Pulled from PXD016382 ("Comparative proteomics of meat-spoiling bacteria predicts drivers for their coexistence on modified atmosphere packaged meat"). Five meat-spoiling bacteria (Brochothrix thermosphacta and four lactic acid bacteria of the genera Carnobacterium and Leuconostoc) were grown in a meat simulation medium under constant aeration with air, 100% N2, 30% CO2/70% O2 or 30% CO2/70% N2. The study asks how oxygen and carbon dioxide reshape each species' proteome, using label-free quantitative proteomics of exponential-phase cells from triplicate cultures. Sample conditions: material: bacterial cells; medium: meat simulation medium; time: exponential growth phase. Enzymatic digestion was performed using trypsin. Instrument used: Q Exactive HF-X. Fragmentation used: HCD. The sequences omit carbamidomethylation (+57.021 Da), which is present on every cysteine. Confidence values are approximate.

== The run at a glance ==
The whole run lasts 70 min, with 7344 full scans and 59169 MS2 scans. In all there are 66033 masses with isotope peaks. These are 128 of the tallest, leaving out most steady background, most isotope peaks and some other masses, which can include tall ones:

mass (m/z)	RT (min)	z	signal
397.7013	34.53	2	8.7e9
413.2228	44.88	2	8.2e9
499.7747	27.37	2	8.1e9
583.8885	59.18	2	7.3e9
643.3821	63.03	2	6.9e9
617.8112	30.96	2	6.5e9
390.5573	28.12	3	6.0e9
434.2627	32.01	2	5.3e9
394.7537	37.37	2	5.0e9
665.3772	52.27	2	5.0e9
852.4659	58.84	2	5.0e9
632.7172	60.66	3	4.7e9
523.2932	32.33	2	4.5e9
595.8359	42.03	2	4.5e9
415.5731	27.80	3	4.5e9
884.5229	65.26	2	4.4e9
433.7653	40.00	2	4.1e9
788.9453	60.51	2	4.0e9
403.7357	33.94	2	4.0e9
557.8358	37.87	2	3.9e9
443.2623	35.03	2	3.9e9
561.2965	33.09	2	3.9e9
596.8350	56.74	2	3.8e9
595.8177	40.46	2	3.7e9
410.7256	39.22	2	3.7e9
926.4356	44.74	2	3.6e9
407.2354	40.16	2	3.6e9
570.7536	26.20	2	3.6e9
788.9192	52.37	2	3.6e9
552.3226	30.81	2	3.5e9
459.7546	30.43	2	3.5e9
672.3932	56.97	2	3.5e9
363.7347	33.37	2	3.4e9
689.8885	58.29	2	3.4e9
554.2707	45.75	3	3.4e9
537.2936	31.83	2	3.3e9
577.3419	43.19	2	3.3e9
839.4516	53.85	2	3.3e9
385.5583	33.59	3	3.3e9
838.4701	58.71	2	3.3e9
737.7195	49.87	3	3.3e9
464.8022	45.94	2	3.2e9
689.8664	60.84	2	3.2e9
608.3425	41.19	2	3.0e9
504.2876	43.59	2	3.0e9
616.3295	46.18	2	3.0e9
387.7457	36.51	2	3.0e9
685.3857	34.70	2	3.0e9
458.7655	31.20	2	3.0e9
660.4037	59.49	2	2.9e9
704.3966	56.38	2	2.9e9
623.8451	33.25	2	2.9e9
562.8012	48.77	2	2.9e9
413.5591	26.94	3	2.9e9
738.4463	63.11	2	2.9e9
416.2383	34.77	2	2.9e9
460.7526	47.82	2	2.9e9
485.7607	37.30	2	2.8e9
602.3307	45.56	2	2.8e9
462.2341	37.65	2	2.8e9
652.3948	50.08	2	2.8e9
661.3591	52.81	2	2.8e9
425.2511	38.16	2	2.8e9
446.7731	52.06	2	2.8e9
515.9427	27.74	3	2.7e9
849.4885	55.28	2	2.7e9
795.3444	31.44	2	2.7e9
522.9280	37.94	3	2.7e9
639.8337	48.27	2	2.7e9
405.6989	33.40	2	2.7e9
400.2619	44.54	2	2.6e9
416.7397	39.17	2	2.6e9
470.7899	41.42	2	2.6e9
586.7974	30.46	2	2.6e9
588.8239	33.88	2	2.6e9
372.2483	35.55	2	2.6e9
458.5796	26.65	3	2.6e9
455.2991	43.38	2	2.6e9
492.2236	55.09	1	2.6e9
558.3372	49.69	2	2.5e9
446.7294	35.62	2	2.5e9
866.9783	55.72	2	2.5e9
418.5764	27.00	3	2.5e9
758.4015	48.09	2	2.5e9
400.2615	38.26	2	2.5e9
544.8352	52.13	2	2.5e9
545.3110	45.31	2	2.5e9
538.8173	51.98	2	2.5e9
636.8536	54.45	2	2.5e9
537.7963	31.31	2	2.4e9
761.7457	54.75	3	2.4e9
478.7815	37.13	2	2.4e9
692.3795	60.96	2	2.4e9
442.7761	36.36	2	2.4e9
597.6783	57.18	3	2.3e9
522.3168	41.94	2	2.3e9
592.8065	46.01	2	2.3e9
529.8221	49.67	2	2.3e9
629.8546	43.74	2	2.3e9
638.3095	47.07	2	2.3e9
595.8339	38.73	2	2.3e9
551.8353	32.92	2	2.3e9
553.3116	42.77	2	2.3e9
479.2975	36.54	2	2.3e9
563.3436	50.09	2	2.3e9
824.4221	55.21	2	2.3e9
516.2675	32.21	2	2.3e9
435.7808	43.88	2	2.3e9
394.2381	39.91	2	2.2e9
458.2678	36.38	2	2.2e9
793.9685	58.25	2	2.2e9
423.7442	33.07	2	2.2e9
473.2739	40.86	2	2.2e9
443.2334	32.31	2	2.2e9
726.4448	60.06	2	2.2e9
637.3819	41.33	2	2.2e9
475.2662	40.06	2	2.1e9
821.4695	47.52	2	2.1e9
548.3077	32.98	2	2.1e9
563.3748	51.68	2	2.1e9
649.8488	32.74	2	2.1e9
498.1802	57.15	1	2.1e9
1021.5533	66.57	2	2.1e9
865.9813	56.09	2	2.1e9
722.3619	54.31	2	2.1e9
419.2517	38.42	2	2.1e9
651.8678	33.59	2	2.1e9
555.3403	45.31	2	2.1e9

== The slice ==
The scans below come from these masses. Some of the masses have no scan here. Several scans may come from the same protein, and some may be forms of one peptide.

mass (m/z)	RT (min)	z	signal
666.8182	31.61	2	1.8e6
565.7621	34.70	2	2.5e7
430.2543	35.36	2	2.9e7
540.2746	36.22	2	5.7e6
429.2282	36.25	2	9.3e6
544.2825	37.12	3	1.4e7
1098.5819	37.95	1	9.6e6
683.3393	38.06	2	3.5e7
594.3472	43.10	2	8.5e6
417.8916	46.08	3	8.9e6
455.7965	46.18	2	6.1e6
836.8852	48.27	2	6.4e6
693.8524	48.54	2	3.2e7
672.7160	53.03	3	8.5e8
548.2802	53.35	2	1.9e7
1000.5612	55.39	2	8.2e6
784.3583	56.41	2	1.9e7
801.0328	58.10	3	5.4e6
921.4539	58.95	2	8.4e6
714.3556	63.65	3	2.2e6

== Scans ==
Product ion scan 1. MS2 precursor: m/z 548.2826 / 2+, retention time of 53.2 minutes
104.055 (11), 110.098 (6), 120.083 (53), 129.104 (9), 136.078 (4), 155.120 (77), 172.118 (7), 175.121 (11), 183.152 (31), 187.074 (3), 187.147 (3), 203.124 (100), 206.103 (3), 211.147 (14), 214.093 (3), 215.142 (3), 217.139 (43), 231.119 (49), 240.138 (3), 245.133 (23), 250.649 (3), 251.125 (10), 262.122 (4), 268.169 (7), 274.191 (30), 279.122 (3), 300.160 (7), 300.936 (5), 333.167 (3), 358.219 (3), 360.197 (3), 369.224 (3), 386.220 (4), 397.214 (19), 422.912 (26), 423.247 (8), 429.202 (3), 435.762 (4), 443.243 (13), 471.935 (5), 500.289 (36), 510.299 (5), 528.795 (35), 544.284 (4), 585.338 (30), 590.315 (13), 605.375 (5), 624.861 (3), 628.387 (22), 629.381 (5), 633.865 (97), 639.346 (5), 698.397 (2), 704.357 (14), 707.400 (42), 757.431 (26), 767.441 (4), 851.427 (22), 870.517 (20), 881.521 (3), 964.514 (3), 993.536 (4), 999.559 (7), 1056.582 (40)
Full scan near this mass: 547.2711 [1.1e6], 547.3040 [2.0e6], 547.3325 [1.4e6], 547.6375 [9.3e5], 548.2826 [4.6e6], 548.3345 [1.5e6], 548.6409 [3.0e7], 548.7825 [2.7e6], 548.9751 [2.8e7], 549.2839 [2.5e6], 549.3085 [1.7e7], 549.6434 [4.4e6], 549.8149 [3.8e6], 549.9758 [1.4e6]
Candidate sequences:
#1 MLFNFGPNR (high, 99%)
Source protein: DUF3899 domain-containing protein (BTBSAS_40121, A0A1D2KE01)
Fragment matches: 120.083 imm F | 217.139 a2 | 245.133 b2 | 851.427 y7 | 704.357 y6 | 443.243 y4 | 590.315 y5 | 175.121 y1 | 104.055 imm M | 386.220 y3 | 964.514 y8
Apparently also in the isolation window: VMFPLGEIEKPEVR, charge 3, m/z 548.64; its peaks: 231.119 b2 | 274.191 y2 | 500.289 y4 | 628.387 y5 | 757.431 y6 | 870.517 y7 | 999.559 y8 | 1056.582 y9

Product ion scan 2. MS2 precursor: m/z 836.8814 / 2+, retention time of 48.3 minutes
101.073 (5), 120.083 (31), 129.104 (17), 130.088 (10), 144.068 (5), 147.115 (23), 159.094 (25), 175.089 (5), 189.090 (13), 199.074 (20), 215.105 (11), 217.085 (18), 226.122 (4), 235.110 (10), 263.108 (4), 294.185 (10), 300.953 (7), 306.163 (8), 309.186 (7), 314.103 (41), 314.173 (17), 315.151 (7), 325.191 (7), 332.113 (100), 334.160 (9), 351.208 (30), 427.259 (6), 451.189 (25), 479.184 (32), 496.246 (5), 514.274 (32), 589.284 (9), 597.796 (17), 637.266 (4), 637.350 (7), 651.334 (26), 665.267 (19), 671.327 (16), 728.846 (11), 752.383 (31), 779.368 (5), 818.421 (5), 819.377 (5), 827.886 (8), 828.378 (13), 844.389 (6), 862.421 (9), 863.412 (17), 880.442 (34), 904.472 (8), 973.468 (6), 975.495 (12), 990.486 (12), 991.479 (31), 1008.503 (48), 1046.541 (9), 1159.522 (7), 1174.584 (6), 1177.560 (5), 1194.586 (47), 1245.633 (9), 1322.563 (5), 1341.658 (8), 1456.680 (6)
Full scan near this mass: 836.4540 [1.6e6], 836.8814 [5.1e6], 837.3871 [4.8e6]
Candidate sequences:
#1 DTDFWQQTHYGFK (fairly high, 90%)
Source protein: DUF1349 domain-containing protein (CNY62_05035, A0A1D2LBB2)
Fragment matches: 332.113 b3 | 1008.503 y8 | 1194.586 y9 | 314.103 b3-H2O | 880.442 y7 | 479.184 b4 | 514.274 y4 | 752.383 y6 | 120.083 imm F | 991.479 y8-NH3 | 351.208 y3 | 651.334 y5 | 159.094 imm W | 451.189 a4 | 147.115 y1 | 199.074 b2-H2O | 665.267 b5 | 217.085 b2 | 863.412 y7-NH3 | 129.104 y1-H2O | 597.796 y9^2+ | 671.327 y10^2+ | 189.090 a2 | 828.378 p-NH3^2+ | 990.486 y8-H2O | 728.846 y11^2+ | 130.088 y1-NH3 | 235.110 int DF-CO | 294.185 y2 | 334.160 int FW | 589.284 y9-NH3^2+ | 827.886 p-H2O^2+ | 1341.658 y10 | 306.163 int FW-CO | 315.151 int WQ | 1456.680 y11 | 496.246 y8-NH3^2+ | 1177.560 y9-NH3 | 779.368 y12^2+ | 1322.563 b10 | 101.073 imm Q | 637.266 a5 | 263.108 int DF
Apparently also in the isolation window: DVVIAQAASTDAQINR, charge 2, m/z 836.45; its peaks: 215.105 b2 | 314.173 b3 | 427.259 b4 | 975.495 y9 | 1046.541 y10 | 1245.633 y12

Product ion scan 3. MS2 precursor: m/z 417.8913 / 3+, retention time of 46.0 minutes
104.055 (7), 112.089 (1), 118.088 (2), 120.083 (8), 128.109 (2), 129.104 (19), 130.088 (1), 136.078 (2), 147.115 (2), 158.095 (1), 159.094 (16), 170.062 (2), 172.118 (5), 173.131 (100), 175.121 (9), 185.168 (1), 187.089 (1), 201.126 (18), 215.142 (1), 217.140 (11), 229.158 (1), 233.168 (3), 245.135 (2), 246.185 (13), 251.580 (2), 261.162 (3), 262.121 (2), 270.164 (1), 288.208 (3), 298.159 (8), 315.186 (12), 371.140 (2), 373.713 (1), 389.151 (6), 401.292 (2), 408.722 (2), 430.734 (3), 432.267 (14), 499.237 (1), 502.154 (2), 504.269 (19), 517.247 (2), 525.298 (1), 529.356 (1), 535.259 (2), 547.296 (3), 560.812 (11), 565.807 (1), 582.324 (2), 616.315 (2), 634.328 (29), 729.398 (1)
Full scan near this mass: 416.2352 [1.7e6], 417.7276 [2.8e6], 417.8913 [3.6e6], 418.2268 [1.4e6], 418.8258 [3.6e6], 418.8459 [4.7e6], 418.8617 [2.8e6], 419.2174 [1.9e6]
Candidate sequences:
#1 MLFNFGPNRR (high, 99%)
Source protein: DUF3899 domain-containing protein (BTBSAS_40121, A0A1D2KE01)
Fragment matches: 504.269 y8^2+ | 560.812 y9^2+ | 217.140 a2 | 175.121 y1 | 120.083 imm F | 104.055 imm M | 430.734 y7^2+ | 582.324 y5-NH3 | 245.135 b2 | 525.298 y4-NH3 | 373.713 y6^2+ | 112.089 imm R-NH3 | 158.095 y1-NH3

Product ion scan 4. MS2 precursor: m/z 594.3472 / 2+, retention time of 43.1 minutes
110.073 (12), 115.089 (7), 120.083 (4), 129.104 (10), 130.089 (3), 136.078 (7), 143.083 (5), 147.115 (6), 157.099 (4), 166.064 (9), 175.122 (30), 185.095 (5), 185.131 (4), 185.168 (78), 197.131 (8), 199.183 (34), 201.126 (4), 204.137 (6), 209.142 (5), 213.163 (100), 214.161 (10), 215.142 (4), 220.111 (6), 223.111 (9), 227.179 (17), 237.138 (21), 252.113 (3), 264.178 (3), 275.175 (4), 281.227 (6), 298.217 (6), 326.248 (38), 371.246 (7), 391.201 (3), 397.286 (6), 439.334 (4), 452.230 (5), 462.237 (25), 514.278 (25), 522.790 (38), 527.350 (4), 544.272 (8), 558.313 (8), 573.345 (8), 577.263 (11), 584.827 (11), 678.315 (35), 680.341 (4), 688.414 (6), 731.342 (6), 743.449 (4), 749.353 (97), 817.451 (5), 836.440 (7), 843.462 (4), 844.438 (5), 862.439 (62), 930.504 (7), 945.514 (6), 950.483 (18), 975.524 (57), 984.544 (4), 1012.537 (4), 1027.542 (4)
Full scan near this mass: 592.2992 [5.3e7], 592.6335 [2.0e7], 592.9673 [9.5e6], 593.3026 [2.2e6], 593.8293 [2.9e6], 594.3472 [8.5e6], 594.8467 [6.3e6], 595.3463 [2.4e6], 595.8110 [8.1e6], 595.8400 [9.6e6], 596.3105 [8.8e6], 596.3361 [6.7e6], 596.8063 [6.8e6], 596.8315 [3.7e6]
Candidate sequences:
#1 LVIIATDASER (fairly high, 90%)
Source protein: K-turn RNA binding protein (rulQ, A0A1D2KQW7)
Fragment matches: 213.163 b2 | 749.353 y7 | 185.168 a2 | 862.439 y8 | 975.524 y9 | 326.248 b3 | 678.315 y6 | 199.183 int II-CO | 175.122 y1 | 462.237 y4 | 227.179 int II | 577.263 y5 | 731.342 y7-H2O | 298.217 int IIA | 397.286 int VIIA | 185.131 int IA | 439.334 b4 | 391.201 y3

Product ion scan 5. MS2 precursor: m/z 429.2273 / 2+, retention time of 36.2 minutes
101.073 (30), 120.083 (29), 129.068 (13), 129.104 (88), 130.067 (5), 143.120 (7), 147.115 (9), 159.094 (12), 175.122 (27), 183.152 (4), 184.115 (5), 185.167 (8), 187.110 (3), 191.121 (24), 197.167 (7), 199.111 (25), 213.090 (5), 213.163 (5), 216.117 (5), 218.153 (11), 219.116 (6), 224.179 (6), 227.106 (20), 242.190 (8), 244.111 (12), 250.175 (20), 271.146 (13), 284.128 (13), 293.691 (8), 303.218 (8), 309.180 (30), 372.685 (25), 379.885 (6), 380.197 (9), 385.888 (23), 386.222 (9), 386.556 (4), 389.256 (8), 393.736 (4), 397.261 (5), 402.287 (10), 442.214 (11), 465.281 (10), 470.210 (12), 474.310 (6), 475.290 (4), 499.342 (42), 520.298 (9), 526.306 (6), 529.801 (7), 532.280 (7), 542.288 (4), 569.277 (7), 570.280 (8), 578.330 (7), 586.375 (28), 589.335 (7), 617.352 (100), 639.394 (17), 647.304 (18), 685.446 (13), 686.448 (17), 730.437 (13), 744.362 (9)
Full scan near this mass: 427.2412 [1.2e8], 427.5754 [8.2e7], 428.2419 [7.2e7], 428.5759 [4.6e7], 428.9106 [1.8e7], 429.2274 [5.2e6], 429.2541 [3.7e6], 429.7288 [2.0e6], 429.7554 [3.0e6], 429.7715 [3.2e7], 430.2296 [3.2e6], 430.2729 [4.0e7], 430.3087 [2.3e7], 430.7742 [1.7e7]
Candidate sequences:
#1 LPDIEDR (fairly high, 90%)
Source protein: Uncharacterized protein (BTBSAS_10002, A0A2X0Q685)
Fragment matches: 175.122 y1 | 372.685 y6^2+ | 647.304 y5 | 744.362 y6 | 532.280 y4 | 183.152 a2
Apparently also in the isolation window: GAPEGWVSPVKR, charge 3, m/z 428.24; its peaks: 129.068 b2 | 303.218 y2 | 402.287 y3 | 499.342 y4 | 586.375 y5 | 685.446 y6

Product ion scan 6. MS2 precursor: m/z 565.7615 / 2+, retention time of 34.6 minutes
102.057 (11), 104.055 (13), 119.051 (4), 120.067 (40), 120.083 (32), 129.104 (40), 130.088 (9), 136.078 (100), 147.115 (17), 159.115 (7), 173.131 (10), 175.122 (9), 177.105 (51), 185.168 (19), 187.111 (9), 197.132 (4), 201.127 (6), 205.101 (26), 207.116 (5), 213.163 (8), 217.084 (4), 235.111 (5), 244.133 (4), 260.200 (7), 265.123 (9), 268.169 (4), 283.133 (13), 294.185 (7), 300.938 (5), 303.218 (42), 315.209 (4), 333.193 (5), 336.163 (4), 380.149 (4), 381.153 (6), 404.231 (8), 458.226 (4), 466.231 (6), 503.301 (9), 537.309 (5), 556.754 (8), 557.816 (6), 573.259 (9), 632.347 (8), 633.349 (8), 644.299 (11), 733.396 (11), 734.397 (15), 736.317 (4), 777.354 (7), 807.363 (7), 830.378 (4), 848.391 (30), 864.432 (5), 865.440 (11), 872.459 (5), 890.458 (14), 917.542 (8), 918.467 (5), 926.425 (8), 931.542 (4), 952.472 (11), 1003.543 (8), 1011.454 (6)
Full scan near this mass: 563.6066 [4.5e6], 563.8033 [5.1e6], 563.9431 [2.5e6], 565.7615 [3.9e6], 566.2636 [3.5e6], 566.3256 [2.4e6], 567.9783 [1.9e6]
Candidate sequences:
#1 GFADKEEAYT (fairly high, 90%)
Source protein: DUF1349 domain-containing protein (CNY62_05035, A0A1D2LBB2)
Fragment matches: 136.078 imm Y | 177.105 a2 | 120.067 y1 | 120.083 imm F | 848.391 b8 | 205.101 b2 | 283.133 y2 | 102.057 y1-H2O | 265.123 y2-H2O | 556.754 p-H2O^2+ | 926.425 y8 | 777.354 b7 | 1011.454 b9 | 235.111 int AY | 207.116 int AY-CO | 830.378 b8-H2O | 336.163 y3-H2O | 244.133 int DK

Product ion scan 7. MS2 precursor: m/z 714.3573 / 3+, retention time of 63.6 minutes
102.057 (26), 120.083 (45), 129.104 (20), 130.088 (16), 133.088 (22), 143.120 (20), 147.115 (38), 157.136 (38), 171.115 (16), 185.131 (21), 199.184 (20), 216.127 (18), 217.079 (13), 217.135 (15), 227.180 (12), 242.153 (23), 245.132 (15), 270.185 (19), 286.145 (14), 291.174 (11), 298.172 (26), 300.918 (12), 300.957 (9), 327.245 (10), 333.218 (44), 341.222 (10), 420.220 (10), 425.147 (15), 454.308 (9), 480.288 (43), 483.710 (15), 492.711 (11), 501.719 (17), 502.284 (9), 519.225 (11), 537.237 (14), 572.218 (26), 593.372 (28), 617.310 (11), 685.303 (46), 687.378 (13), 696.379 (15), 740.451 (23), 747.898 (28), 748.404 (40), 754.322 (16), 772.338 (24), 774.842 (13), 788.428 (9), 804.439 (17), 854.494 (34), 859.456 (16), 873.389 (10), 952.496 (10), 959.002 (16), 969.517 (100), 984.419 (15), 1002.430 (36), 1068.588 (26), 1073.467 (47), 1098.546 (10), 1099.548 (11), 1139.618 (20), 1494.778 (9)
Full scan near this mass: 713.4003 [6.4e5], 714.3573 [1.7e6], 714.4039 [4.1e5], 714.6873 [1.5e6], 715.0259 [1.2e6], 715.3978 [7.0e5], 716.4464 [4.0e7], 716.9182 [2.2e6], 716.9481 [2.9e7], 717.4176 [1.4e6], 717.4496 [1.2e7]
Candidate sequences:
#1 DDGHFLSTEAVDNFLFSVK (high, 99%)
Source protein: DUF1349 domain-containing protein (CNY62_05035, A0A1D2LBB2)
Fragment matches: 969.517 y8 | 1073.467 b10 | 685.303 b6 | 120.083 imm F | 333.218 y3 | 480.288 y4 | 147.115 y1 | 1002.430 b9 | 854.494 y7 | 593.372 y5 | 102.057 imm E | 1068.588 y9 | 572.218 b5 | 772.338 b7 | 740.451 y6 | 143.120 int AV-CO | 129.104 y1-H2O | 1139.618 y10 | 501.719 b9^2+ | 130.088 y1-NH3 | 754.322 b7-H2O | 171.115 int AV | 984.419 b9-H2O | 425.147 b4 | 286.145 int AVD | 537.237 b10^2+ | 774.842 b14^2+ | 492.711 b9-H2O^2+ | 952.496 y8-NH3 | 873.389 b8

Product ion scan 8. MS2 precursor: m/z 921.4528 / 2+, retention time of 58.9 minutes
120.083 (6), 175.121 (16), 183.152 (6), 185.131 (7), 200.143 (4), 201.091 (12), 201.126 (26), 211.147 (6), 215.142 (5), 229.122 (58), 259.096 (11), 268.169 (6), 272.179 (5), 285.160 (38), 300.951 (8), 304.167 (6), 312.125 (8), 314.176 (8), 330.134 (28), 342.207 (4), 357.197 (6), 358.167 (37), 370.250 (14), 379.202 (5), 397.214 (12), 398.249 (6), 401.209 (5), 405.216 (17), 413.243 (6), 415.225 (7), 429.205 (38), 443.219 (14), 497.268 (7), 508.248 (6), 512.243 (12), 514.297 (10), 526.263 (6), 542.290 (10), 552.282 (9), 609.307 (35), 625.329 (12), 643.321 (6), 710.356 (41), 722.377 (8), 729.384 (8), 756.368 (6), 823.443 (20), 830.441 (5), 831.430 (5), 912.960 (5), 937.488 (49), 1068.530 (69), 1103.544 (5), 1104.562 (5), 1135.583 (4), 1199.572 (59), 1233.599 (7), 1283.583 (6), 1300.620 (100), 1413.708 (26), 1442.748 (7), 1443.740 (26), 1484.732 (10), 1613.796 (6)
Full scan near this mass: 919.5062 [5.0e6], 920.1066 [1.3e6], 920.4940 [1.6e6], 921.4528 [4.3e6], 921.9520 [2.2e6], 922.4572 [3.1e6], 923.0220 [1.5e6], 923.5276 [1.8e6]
Candidate sequences:
#1 VEEALTMMNLTGFTER (high, 99%)
Source protein: ABC transporter ATP-binding protein (potA, A0A1D2K0H1)
Fragment matches: 1300.620 y11 | 1068.530 y9 | 1199.572 y10 | 229.122 b2 | 937.488 y8 | 710.356 y6 | 429.205 b4 | 358.167 b3 | 609.307 y5 | 330.134 int EEA | 201.126 a2 | 1413.708 y12 | 823.443 y7 | 405.216 y3 | 175.121 y1 | 443.219 int EEAL | 625.329 b6-H2O | 201.091 int EA | 259.096 int EE | 1484.732 y13 | 542.290 b5 | 514.297 a5 | 552.282 y4 | 314.176 int EAL | 312.125 int EEA-H2O | 415.225 int EALT | 1233.599 b11 | 185.131 int AL | 304.167 y2 | 756.368 b7-H2O | 120.083 imm F | 1283.583 y11-NH3 | 1613.796 y14 | 215.142 int LT | 401.209 a4

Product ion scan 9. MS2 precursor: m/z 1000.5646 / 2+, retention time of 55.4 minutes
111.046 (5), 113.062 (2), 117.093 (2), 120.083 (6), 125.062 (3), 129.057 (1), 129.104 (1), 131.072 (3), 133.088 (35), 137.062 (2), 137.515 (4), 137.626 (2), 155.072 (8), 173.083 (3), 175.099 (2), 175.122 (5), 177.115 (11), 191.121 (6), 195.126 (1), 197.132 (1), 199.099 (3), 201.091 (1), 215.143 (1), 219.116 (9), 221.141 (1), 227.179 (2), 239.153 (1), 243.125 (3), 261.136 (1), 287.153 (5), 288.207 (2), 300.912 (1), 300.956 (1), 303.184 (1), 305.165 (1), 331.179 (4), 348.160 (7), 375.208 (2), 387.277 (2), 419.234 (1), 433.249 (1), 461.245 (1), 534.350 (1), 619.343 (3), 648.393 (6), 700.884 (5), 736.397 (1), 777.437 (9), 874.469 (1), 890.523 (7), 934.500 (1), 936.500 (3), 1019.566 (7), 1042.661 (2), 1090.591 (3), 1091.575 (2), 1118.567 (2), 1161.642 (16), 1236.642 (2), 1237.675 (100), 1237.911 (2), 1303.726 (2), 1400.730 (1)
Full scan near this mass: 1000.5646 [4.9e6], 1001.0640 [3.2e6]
Candidate sequences: not identified

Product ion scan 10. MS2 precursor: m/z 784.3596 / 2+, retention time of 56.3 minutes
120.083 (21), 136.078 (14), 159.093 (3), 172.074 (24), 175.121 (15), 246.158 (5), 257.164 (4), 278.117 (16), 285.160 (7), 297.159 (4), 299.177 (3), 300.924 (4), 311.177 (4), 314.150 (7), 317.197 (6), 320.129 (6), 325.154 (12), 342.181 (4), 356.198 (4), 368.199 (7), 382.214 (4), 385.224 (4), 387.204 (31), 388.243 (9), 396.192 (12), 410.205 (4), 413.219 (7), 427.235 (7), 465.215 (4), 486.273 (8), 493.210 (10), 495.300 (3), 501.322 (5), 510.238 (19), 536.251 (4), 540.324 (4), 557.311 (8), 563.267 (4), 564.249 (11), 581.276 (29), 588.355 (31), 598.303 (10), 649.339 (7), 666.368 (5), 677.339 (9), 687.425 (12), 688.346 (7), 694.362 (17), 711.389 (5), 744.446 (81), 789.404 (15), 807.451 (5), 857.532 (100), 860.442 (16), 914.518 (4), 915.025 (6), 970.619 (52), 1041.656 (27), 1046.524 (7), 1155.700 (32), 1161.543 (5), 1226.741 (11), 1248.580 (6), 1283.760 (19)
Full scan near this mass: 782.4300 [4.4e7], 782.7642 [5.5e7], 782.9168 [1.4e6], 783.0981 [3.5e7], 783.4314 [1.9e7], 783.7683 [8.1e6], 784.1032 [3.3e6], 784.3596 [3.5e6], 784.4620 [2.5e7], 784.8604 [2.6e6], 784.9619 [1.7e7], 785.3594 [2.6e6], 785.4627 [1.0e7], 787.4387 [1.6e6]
Candidate sequences:
#1 DGFSDWATMAVPDR (high, 99%)
Source protein: DUF1349 domain-containing protein (CNY62_05035, A0A1D2LBB2)
Fragment matches: 387.204 y3 | 581.276 y10^2+ | 120.083 imm F | 860.442 y8 | 789.404 y7 | 175.121 y1 | 557.311 y5 | 486.273 y4 | 1046.524 y9 | 688.346 y6 | 320.129 b3 | 1248.580 y11 | 1161.543 y10 | 159.093 imm W
Apparently also in the isolation window: GNLGANAILGVSIAAAR, charge 2, m/z 784.46; its peaks: 172.074 b2 | 246.158 y2 | 285.160 b3 | 317.197 y3 | 342.181 b4 | 413.219 b5 | 501.322 y5 | 588.355 y6 | 598.303 b7 | 687.425 y7 | 711.389 b8 | 744.446 y8 | 857.532 y9 | 970.619 y10 | 1041.656 y11 | 1155.700 y12 | 1226.741 y13 | 1283.760 y14

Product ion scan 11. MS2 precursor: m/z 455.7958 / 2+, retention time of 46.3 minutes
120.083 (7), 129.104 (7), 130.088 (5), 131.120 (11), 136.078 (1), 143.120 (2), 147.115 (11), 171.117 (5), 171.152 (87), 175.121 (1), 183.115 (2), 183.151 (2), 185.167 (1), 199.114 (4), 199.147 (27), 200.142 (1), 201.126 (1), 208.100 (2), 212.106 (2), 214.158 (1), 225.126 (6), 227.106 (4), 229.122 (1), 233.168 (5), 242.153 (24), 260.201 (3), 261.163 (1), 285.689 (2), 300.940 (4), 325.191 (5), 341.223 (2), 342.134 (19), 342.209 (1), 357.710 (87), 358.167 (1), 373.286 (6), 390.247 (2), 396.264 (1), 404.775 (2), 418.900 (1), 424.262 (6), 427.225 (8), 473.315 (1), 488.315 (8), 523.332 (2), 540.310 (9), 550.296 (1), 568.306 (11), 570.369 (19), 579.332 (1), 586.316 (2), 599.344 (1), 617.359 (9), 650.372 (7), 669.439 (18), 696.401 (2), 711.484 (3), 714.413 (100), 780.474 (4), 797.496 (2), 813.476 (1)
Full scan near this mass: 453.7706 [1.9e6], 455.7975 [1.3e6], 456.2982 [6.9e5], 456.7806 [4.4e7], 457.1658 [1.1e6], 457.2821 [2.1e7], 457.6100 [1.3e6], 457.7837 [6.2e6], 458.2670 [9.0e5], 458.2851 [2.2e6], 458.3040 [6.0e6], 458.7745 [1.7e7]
Candidate sequences:
#1 LQVPNLVK (high, 99%)
Source protein: Large ribosomal subunit protein bL32 (rpmF, A0A1D2L3M6)
Fragment matches: 242.153 b2 | 570.369 y5 | 669.439 y6 | 147.115 y1 | 129.104 y1-H2O | 225.126 b2-NH3 | 130.088 y1-NH3 | 780.474 y7-NH3 | 341.223 b3 | 285.689 y5^2+ | 797.496 y7 | 214.158 a2 | 473.315 y4
Apparently also in the isolation window: VVPEDLLK, charge 2, m/z 456.78; its peaks: 199.147 b2 | 260.201 y2 | 373.286 y3 | 488.315 y4 | 617.359 y5 | 714.413 y6

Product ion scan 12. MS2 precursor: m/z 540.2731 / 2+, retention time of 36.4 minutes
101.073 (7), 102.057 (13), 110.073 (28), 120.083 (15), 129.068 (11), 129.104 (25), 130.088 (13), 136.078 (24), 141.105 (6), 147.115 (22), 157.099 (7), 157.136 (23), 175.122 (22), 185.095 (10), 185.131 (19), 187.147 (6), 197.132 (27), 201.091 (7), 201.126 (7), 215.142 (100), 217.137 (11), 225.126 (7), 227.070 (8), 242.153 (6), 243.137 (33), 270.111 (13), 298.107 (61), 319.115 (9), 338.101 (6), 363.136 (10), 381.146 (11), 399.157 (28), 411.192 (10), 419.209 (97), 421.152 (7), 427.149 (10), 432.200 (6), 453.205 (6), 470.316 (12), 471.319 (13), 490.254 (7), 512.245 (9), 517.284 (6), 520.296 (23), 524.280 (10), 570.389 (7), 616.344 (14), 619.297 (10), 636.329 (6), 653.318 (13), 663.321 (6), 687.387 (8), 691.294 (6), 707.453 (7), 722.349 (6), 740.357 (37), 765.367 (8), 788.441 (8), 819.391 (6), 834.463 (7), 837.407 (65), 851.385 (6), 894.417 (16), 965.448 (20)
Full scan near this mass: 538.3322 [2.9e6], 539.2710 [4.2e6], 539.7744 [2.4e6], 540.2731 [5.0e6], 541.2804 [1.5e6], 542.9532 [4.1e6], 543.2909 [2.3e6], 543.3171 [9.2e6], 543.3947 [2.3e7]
Candidate sequences:
#1 EIPSETFEK (high, 99%)
Source protein: Uncharacterized protein (BTBSAS_10002, A0A2X0Q685)
Fragment matches: 215.142 a2 | 419.209 y7^2+ | 837.407 y7 | 740.357 y6 | 243.137 b2 | 129.104 y1-H2O | 147.115 y1 | 120.083 imm F | 653.318 y5 | 130.088 y1-NH3 | 102.057 a1 | 185.095 int PS | 524.280 y4 | 157.099 int PS-CO | 225.126 b2-H2O | 819.391 y7-H2O | 722.349 y6-H2O

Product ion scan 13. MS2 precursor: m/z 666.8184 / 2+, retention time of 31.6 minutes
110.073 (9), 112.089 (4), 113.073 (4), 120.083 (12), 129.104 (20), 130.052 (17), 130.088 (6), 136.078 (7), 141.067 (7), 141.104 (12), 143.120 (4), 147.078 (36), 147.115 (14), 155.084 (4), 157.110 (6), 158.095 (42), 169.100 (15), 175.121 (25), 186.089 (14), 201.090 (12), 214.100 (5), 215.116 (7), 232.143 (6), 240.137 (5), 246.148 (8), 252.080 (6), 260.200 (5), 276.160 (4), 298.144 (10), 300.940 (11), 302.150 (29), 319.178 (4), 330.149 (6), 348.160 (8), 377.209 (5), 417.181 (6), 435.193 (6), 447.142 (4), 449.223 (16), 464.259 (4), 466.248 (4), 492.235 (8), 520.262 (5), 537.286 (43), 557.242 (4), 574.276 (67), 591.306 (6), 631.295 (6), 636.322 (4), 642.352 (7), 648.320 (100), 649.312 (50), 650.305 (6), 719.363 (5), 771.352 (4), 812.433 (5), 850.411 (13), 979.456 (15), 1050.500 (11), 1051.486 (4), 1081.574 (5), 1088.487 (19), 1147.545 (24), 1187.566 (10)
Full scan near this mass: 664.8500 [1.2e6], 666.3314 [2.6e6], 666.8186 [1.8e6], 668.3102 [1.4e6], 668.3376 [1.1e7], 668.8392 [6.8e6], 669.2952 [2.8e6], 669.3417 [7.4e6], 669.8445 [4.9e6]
Candidate sequences:
#1 NAPAEMQVDTEK (high, 99%)
Source protein: DUF1349 domain-containing protein (CNY62_05035, A0A1D2LBB2)
Fragment matches: 574.276 y10^2+ | 158.095 a2 | 1147.545 y10 | 129.104 y1-H2O | 979.456 y8 | 147.115 y1 | 186.089 b2 | 850.411 y7 | 1050.500 y9 | 298.144 int PAE | 492.235 y4 | 130.088 y1-NH3 | 591.306 y5 | 377.209 y3 | 719.363 y6 | 240.137 int APA | 276.160 y2

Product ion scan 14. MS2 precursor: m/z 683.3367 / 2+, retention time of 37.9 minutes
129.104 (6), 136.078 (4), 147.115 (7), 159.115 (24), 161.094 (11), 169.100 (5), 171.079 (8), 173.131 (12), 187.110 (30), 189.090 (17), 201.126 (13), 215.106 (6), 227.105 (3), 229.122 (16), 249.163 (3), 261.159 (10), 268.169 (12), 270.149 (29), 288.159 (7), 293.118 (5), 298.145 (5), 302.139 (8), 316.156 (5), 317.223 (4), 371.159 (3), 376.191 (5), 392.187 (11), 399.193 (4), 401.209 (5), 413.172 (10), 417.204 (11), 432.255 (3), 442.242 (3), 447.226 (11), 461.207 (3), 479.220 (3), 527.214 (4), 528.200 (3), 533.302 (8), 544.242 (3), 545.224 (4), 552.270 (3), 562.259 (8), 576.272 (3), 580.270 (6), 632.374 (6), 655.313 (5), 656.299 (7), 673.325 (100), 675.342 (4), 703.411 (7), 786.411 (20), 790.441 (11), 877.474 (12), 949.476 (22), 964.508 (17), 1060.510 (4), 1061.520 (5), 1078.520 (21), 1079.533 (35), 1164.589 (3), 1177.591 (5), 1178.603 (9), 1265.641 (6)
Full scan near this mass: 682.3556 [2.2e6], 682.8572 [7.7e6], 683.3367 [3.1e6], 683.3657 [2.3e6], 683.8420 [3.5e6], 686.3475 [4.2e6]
Candidate sequences:
#1 TSVEYIPEADNK (fairly high, 90%)
Source protein: DUF1349 domain-containing protein (CNY62_05035, A0A1D2LBB2)
Fragment matches: 673.325 y6 | 187.110 int SV | 270.149 b3-H2O | 159.115 int SV-CO | 949.476 y8 | 1078.520 y9 | 786.411 y7 | 189.090 b2 | 229.122 int VE | 201.126 int VE-CO | 392.187 int VEY | 447.226 y4 | 161.094 a2 | 417.204 b4 | 261.159 y2 | 413.172 int PEAD | 562.259 b5-H2O | 171.079 b2-H2O | 656.299 y6-NH3 | 147.115 y1 | 288.159 b3 | 580.270 b5 | 129.104 y1-H2O | 655.313 y6-H2O | 376.191 y3 | 298.145 int PEA | 169.100 int SV-H2O | 1177.591 y10 | 316.156 int SVE | 293.118 int EY | 399.193 b4-H2O | 675.342 b6-H2O | 1060.510 y9-H2O | 527.214 int PEADN | 136.078 imm Y | 576.272 y5 | 227.105 int PE | 479.220 int SVEY

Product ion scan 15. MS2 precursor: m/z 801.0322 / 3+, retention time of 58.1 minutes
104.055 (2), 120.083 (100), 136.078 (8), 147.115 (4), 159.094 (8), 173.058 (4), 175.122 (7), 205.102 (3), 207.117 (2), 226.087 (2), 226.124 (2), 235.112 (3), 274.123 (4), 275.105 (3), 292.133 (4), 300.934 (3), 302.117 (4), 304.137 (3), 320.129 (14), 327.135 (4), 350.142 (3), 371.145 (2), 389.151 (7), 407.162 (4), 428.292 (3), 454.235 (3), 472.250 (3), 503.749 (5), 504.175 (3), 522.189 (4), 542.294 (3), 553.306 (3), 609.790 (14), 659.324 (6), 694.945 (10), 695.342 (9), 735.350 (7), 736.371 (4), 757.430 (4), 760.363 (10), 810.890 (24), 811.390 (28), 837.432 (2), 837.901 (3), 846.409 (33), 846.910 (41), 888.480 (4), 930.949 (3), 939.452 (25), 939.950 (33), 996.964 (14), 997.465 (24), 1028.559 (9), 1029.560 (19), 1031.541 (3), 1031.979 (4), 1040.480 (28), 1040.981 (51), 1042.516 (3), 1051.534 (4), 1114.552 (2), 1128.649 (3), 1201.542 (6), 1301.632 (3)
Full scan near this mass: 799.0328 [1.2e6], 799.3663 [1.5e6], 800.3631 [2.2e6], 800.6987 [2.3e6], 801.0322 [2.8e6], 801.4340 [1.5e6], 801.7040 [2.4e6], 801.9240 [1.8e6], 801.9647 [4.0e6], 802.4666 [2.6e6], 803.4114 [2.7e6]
Candidate sequences:
#1 DGFSDWATMAVPDRDSYYFR via the M+2 peak (high, 99%)
Source protein: DUF1349 domain-containing protein (CNY62_05035, A0A1D2LBB2)
Fragment matches: 120.083 imm F | 1040.981 y17^2+ M+1 | 846.910 y14^2+ M+1 | 939.950 y15^2+ M+1 | 846.409 y14^2+ | 811.390 y13^2+ M+1 | 1040.480 y17^2+ | 939.452 y15^2+ | 997.465 y16^2+ M+1 | 810.890 y13^2+ | 609.790 y9^2+ | 996.964 y16^2+ | 320.129 b3 | 760.363 y12^2+ | 159.094 imm W | 136.078 imm Y | 175.122 y1 | 389.151 b4-H2O | 735.350 y5 | 659.324 y10^2+ | 1201.542 y9-NH3 | 503.749 y7^2+ | 173.058 b2 | 407.162 b4 | 522.189 b5 | 292.133 a3 | 302.117 b3-H2O | 504.175 b5-H2O | 350.142 int FSD | 235.112 int FS | 304.137 int ATM | 205.102 int GF | 837.901 y14-NH3^2+ | 104.055 imm M | 207.117 int FS-CO

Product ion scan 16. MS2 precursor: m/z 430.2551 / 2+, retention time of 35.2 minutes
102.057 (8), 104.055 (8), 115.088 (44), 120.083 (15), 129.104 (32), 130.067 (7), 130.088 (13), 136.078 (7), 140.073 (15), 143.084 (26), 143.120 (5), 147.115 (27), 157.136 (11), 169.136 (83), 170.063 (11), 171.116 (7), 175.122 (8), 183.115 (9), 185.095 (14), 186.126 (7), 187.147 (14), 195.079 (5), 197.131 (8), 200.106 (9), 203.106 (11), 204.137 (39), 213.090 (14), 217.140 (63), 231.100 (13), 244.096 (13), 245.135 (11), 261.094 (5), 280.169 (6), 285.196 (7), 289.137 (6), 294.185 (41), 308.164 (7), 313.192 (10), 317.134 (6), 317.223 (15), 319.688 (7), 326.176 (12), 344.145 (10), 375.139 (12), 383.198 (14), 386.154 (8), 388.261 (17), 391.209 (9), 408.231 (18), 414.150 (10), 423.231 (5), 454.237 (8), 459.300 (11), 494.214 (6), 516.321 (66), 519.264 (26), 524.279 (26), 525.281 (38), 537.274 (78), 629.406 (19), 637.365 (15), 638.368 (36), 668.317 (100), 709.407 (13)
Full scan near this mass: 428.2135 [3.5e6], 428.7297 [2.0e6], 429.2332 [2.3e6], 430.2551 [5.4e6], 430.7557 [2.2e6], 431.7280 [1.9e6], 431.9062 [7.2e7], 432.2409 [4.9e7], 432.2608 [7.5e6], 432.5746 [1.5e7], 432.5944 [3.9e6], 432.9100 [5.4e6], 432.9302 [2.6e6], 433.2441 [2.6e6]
Candidate sequences:
#1 ETLGAAIGK (high, 99%)
Source protein: K-turn RNA binding protein (rulQ, A0A1D2KQW7)
Fragment matches: 516.321 y6 | 204.137 y2 | 129.104 y1-H2O | 147.115 y1 | 629.406 y7 | 388.261 y4 | 317.223 y3 | 213.090 b2-H2O | 383.198 b4-H2O | 231.100 b2 | 130.088 y1-NH3 | 326.176 b3-H2O | 203.106 a2 | 459.300 y5 | 313.192 int LGAA | 200.106 int GAA | 102.057 a1 | 454.237 b5-H2O | 186.126 y2-H2O

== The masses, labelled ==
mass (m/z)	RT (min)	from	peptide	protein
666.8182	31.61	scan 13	NAPAEMQVDTEK	DUF1349 domain-containing protein (A0A1D2LBB2)
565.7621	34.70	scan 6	GFADKEEAYT	DUF1349 domain-containing protein (A0A1D2LBB2)
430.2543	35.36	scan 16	ETLGAAIGK	rulQ
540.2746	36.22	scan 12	EIPSETFEK	Uncharacterized protein (A0A2X0Q685)
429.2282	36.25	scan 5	LPDIEDR	Uncharacterized protein (A0A2X0Q685)
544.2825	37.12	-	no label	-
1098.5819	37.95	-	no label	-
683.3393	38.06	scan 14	TSVEYIPEADNK	DUF1349 domain-containing protein (A0A1D2LBB2)
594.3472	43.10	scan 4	LVIIATDASER	rulQ
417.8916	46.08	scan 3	MLFNFGPNRR	DUF3899 domain-containing protein (A0A1D2KE01)
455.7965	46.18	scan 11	LQVPNLVK	rpmF
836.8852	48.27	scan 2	DTDFWQQTHYGFK	DUF1349 domain-containing protein (A0A1D2LBB2)
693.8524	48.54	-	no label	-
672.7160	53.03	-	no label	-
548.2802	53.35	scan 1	MLFNFGPNR	DUF3899 domain-containing protein (A0A1D2KE01)
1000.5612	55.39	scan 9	no label	-
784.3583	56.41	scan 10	DGFSDWATMAVPDR	DUF1349 domain-containing protein (A0A1D2LBB2)
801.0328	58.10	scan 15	DGFSDWATMAVPDRDSYYFR via the M+2 peak	DUF1349 domain-containing protein (A0A1D2LBB2)
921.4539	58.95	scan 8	VEEALTMMNLTGFTER	potA
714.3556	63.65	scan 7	DDGHFLSTEAVDNFLFSVK	DUF1349 domain-containing protein (A0A1D2LBB2)

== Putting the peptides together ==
- Scans 1 and 3: 2 peptides of DUF3899 domain-containing protein (BTBSAS_40121, A0A1D2KE01). These scans cover residues 66-75 of its 116 residues.
- Scans 2, 6, 7, 10, 13, 14 and 15: 7 peptides of DUF1349 domain-containing protein (CNY62_05035, A0A1D2LBB2). These scans cover residues 14-25, 35-47, 49-67, 93-104, 112-131 and 191-200 of its 200 residues.
- Scans 4 and 16: 2 peptides of K-turn RNA binding protein (rulQ, A0A1D2KQW7). These scans cover residues 38-48 and 71-79 of its 103 residues.
- Scans 5 and 12: 2 peptides of Uncharacterized protein (BTBSAS_10002, A0A2X0Q685). These scans cover residues 83-89 and 166-174 of its 204 residues.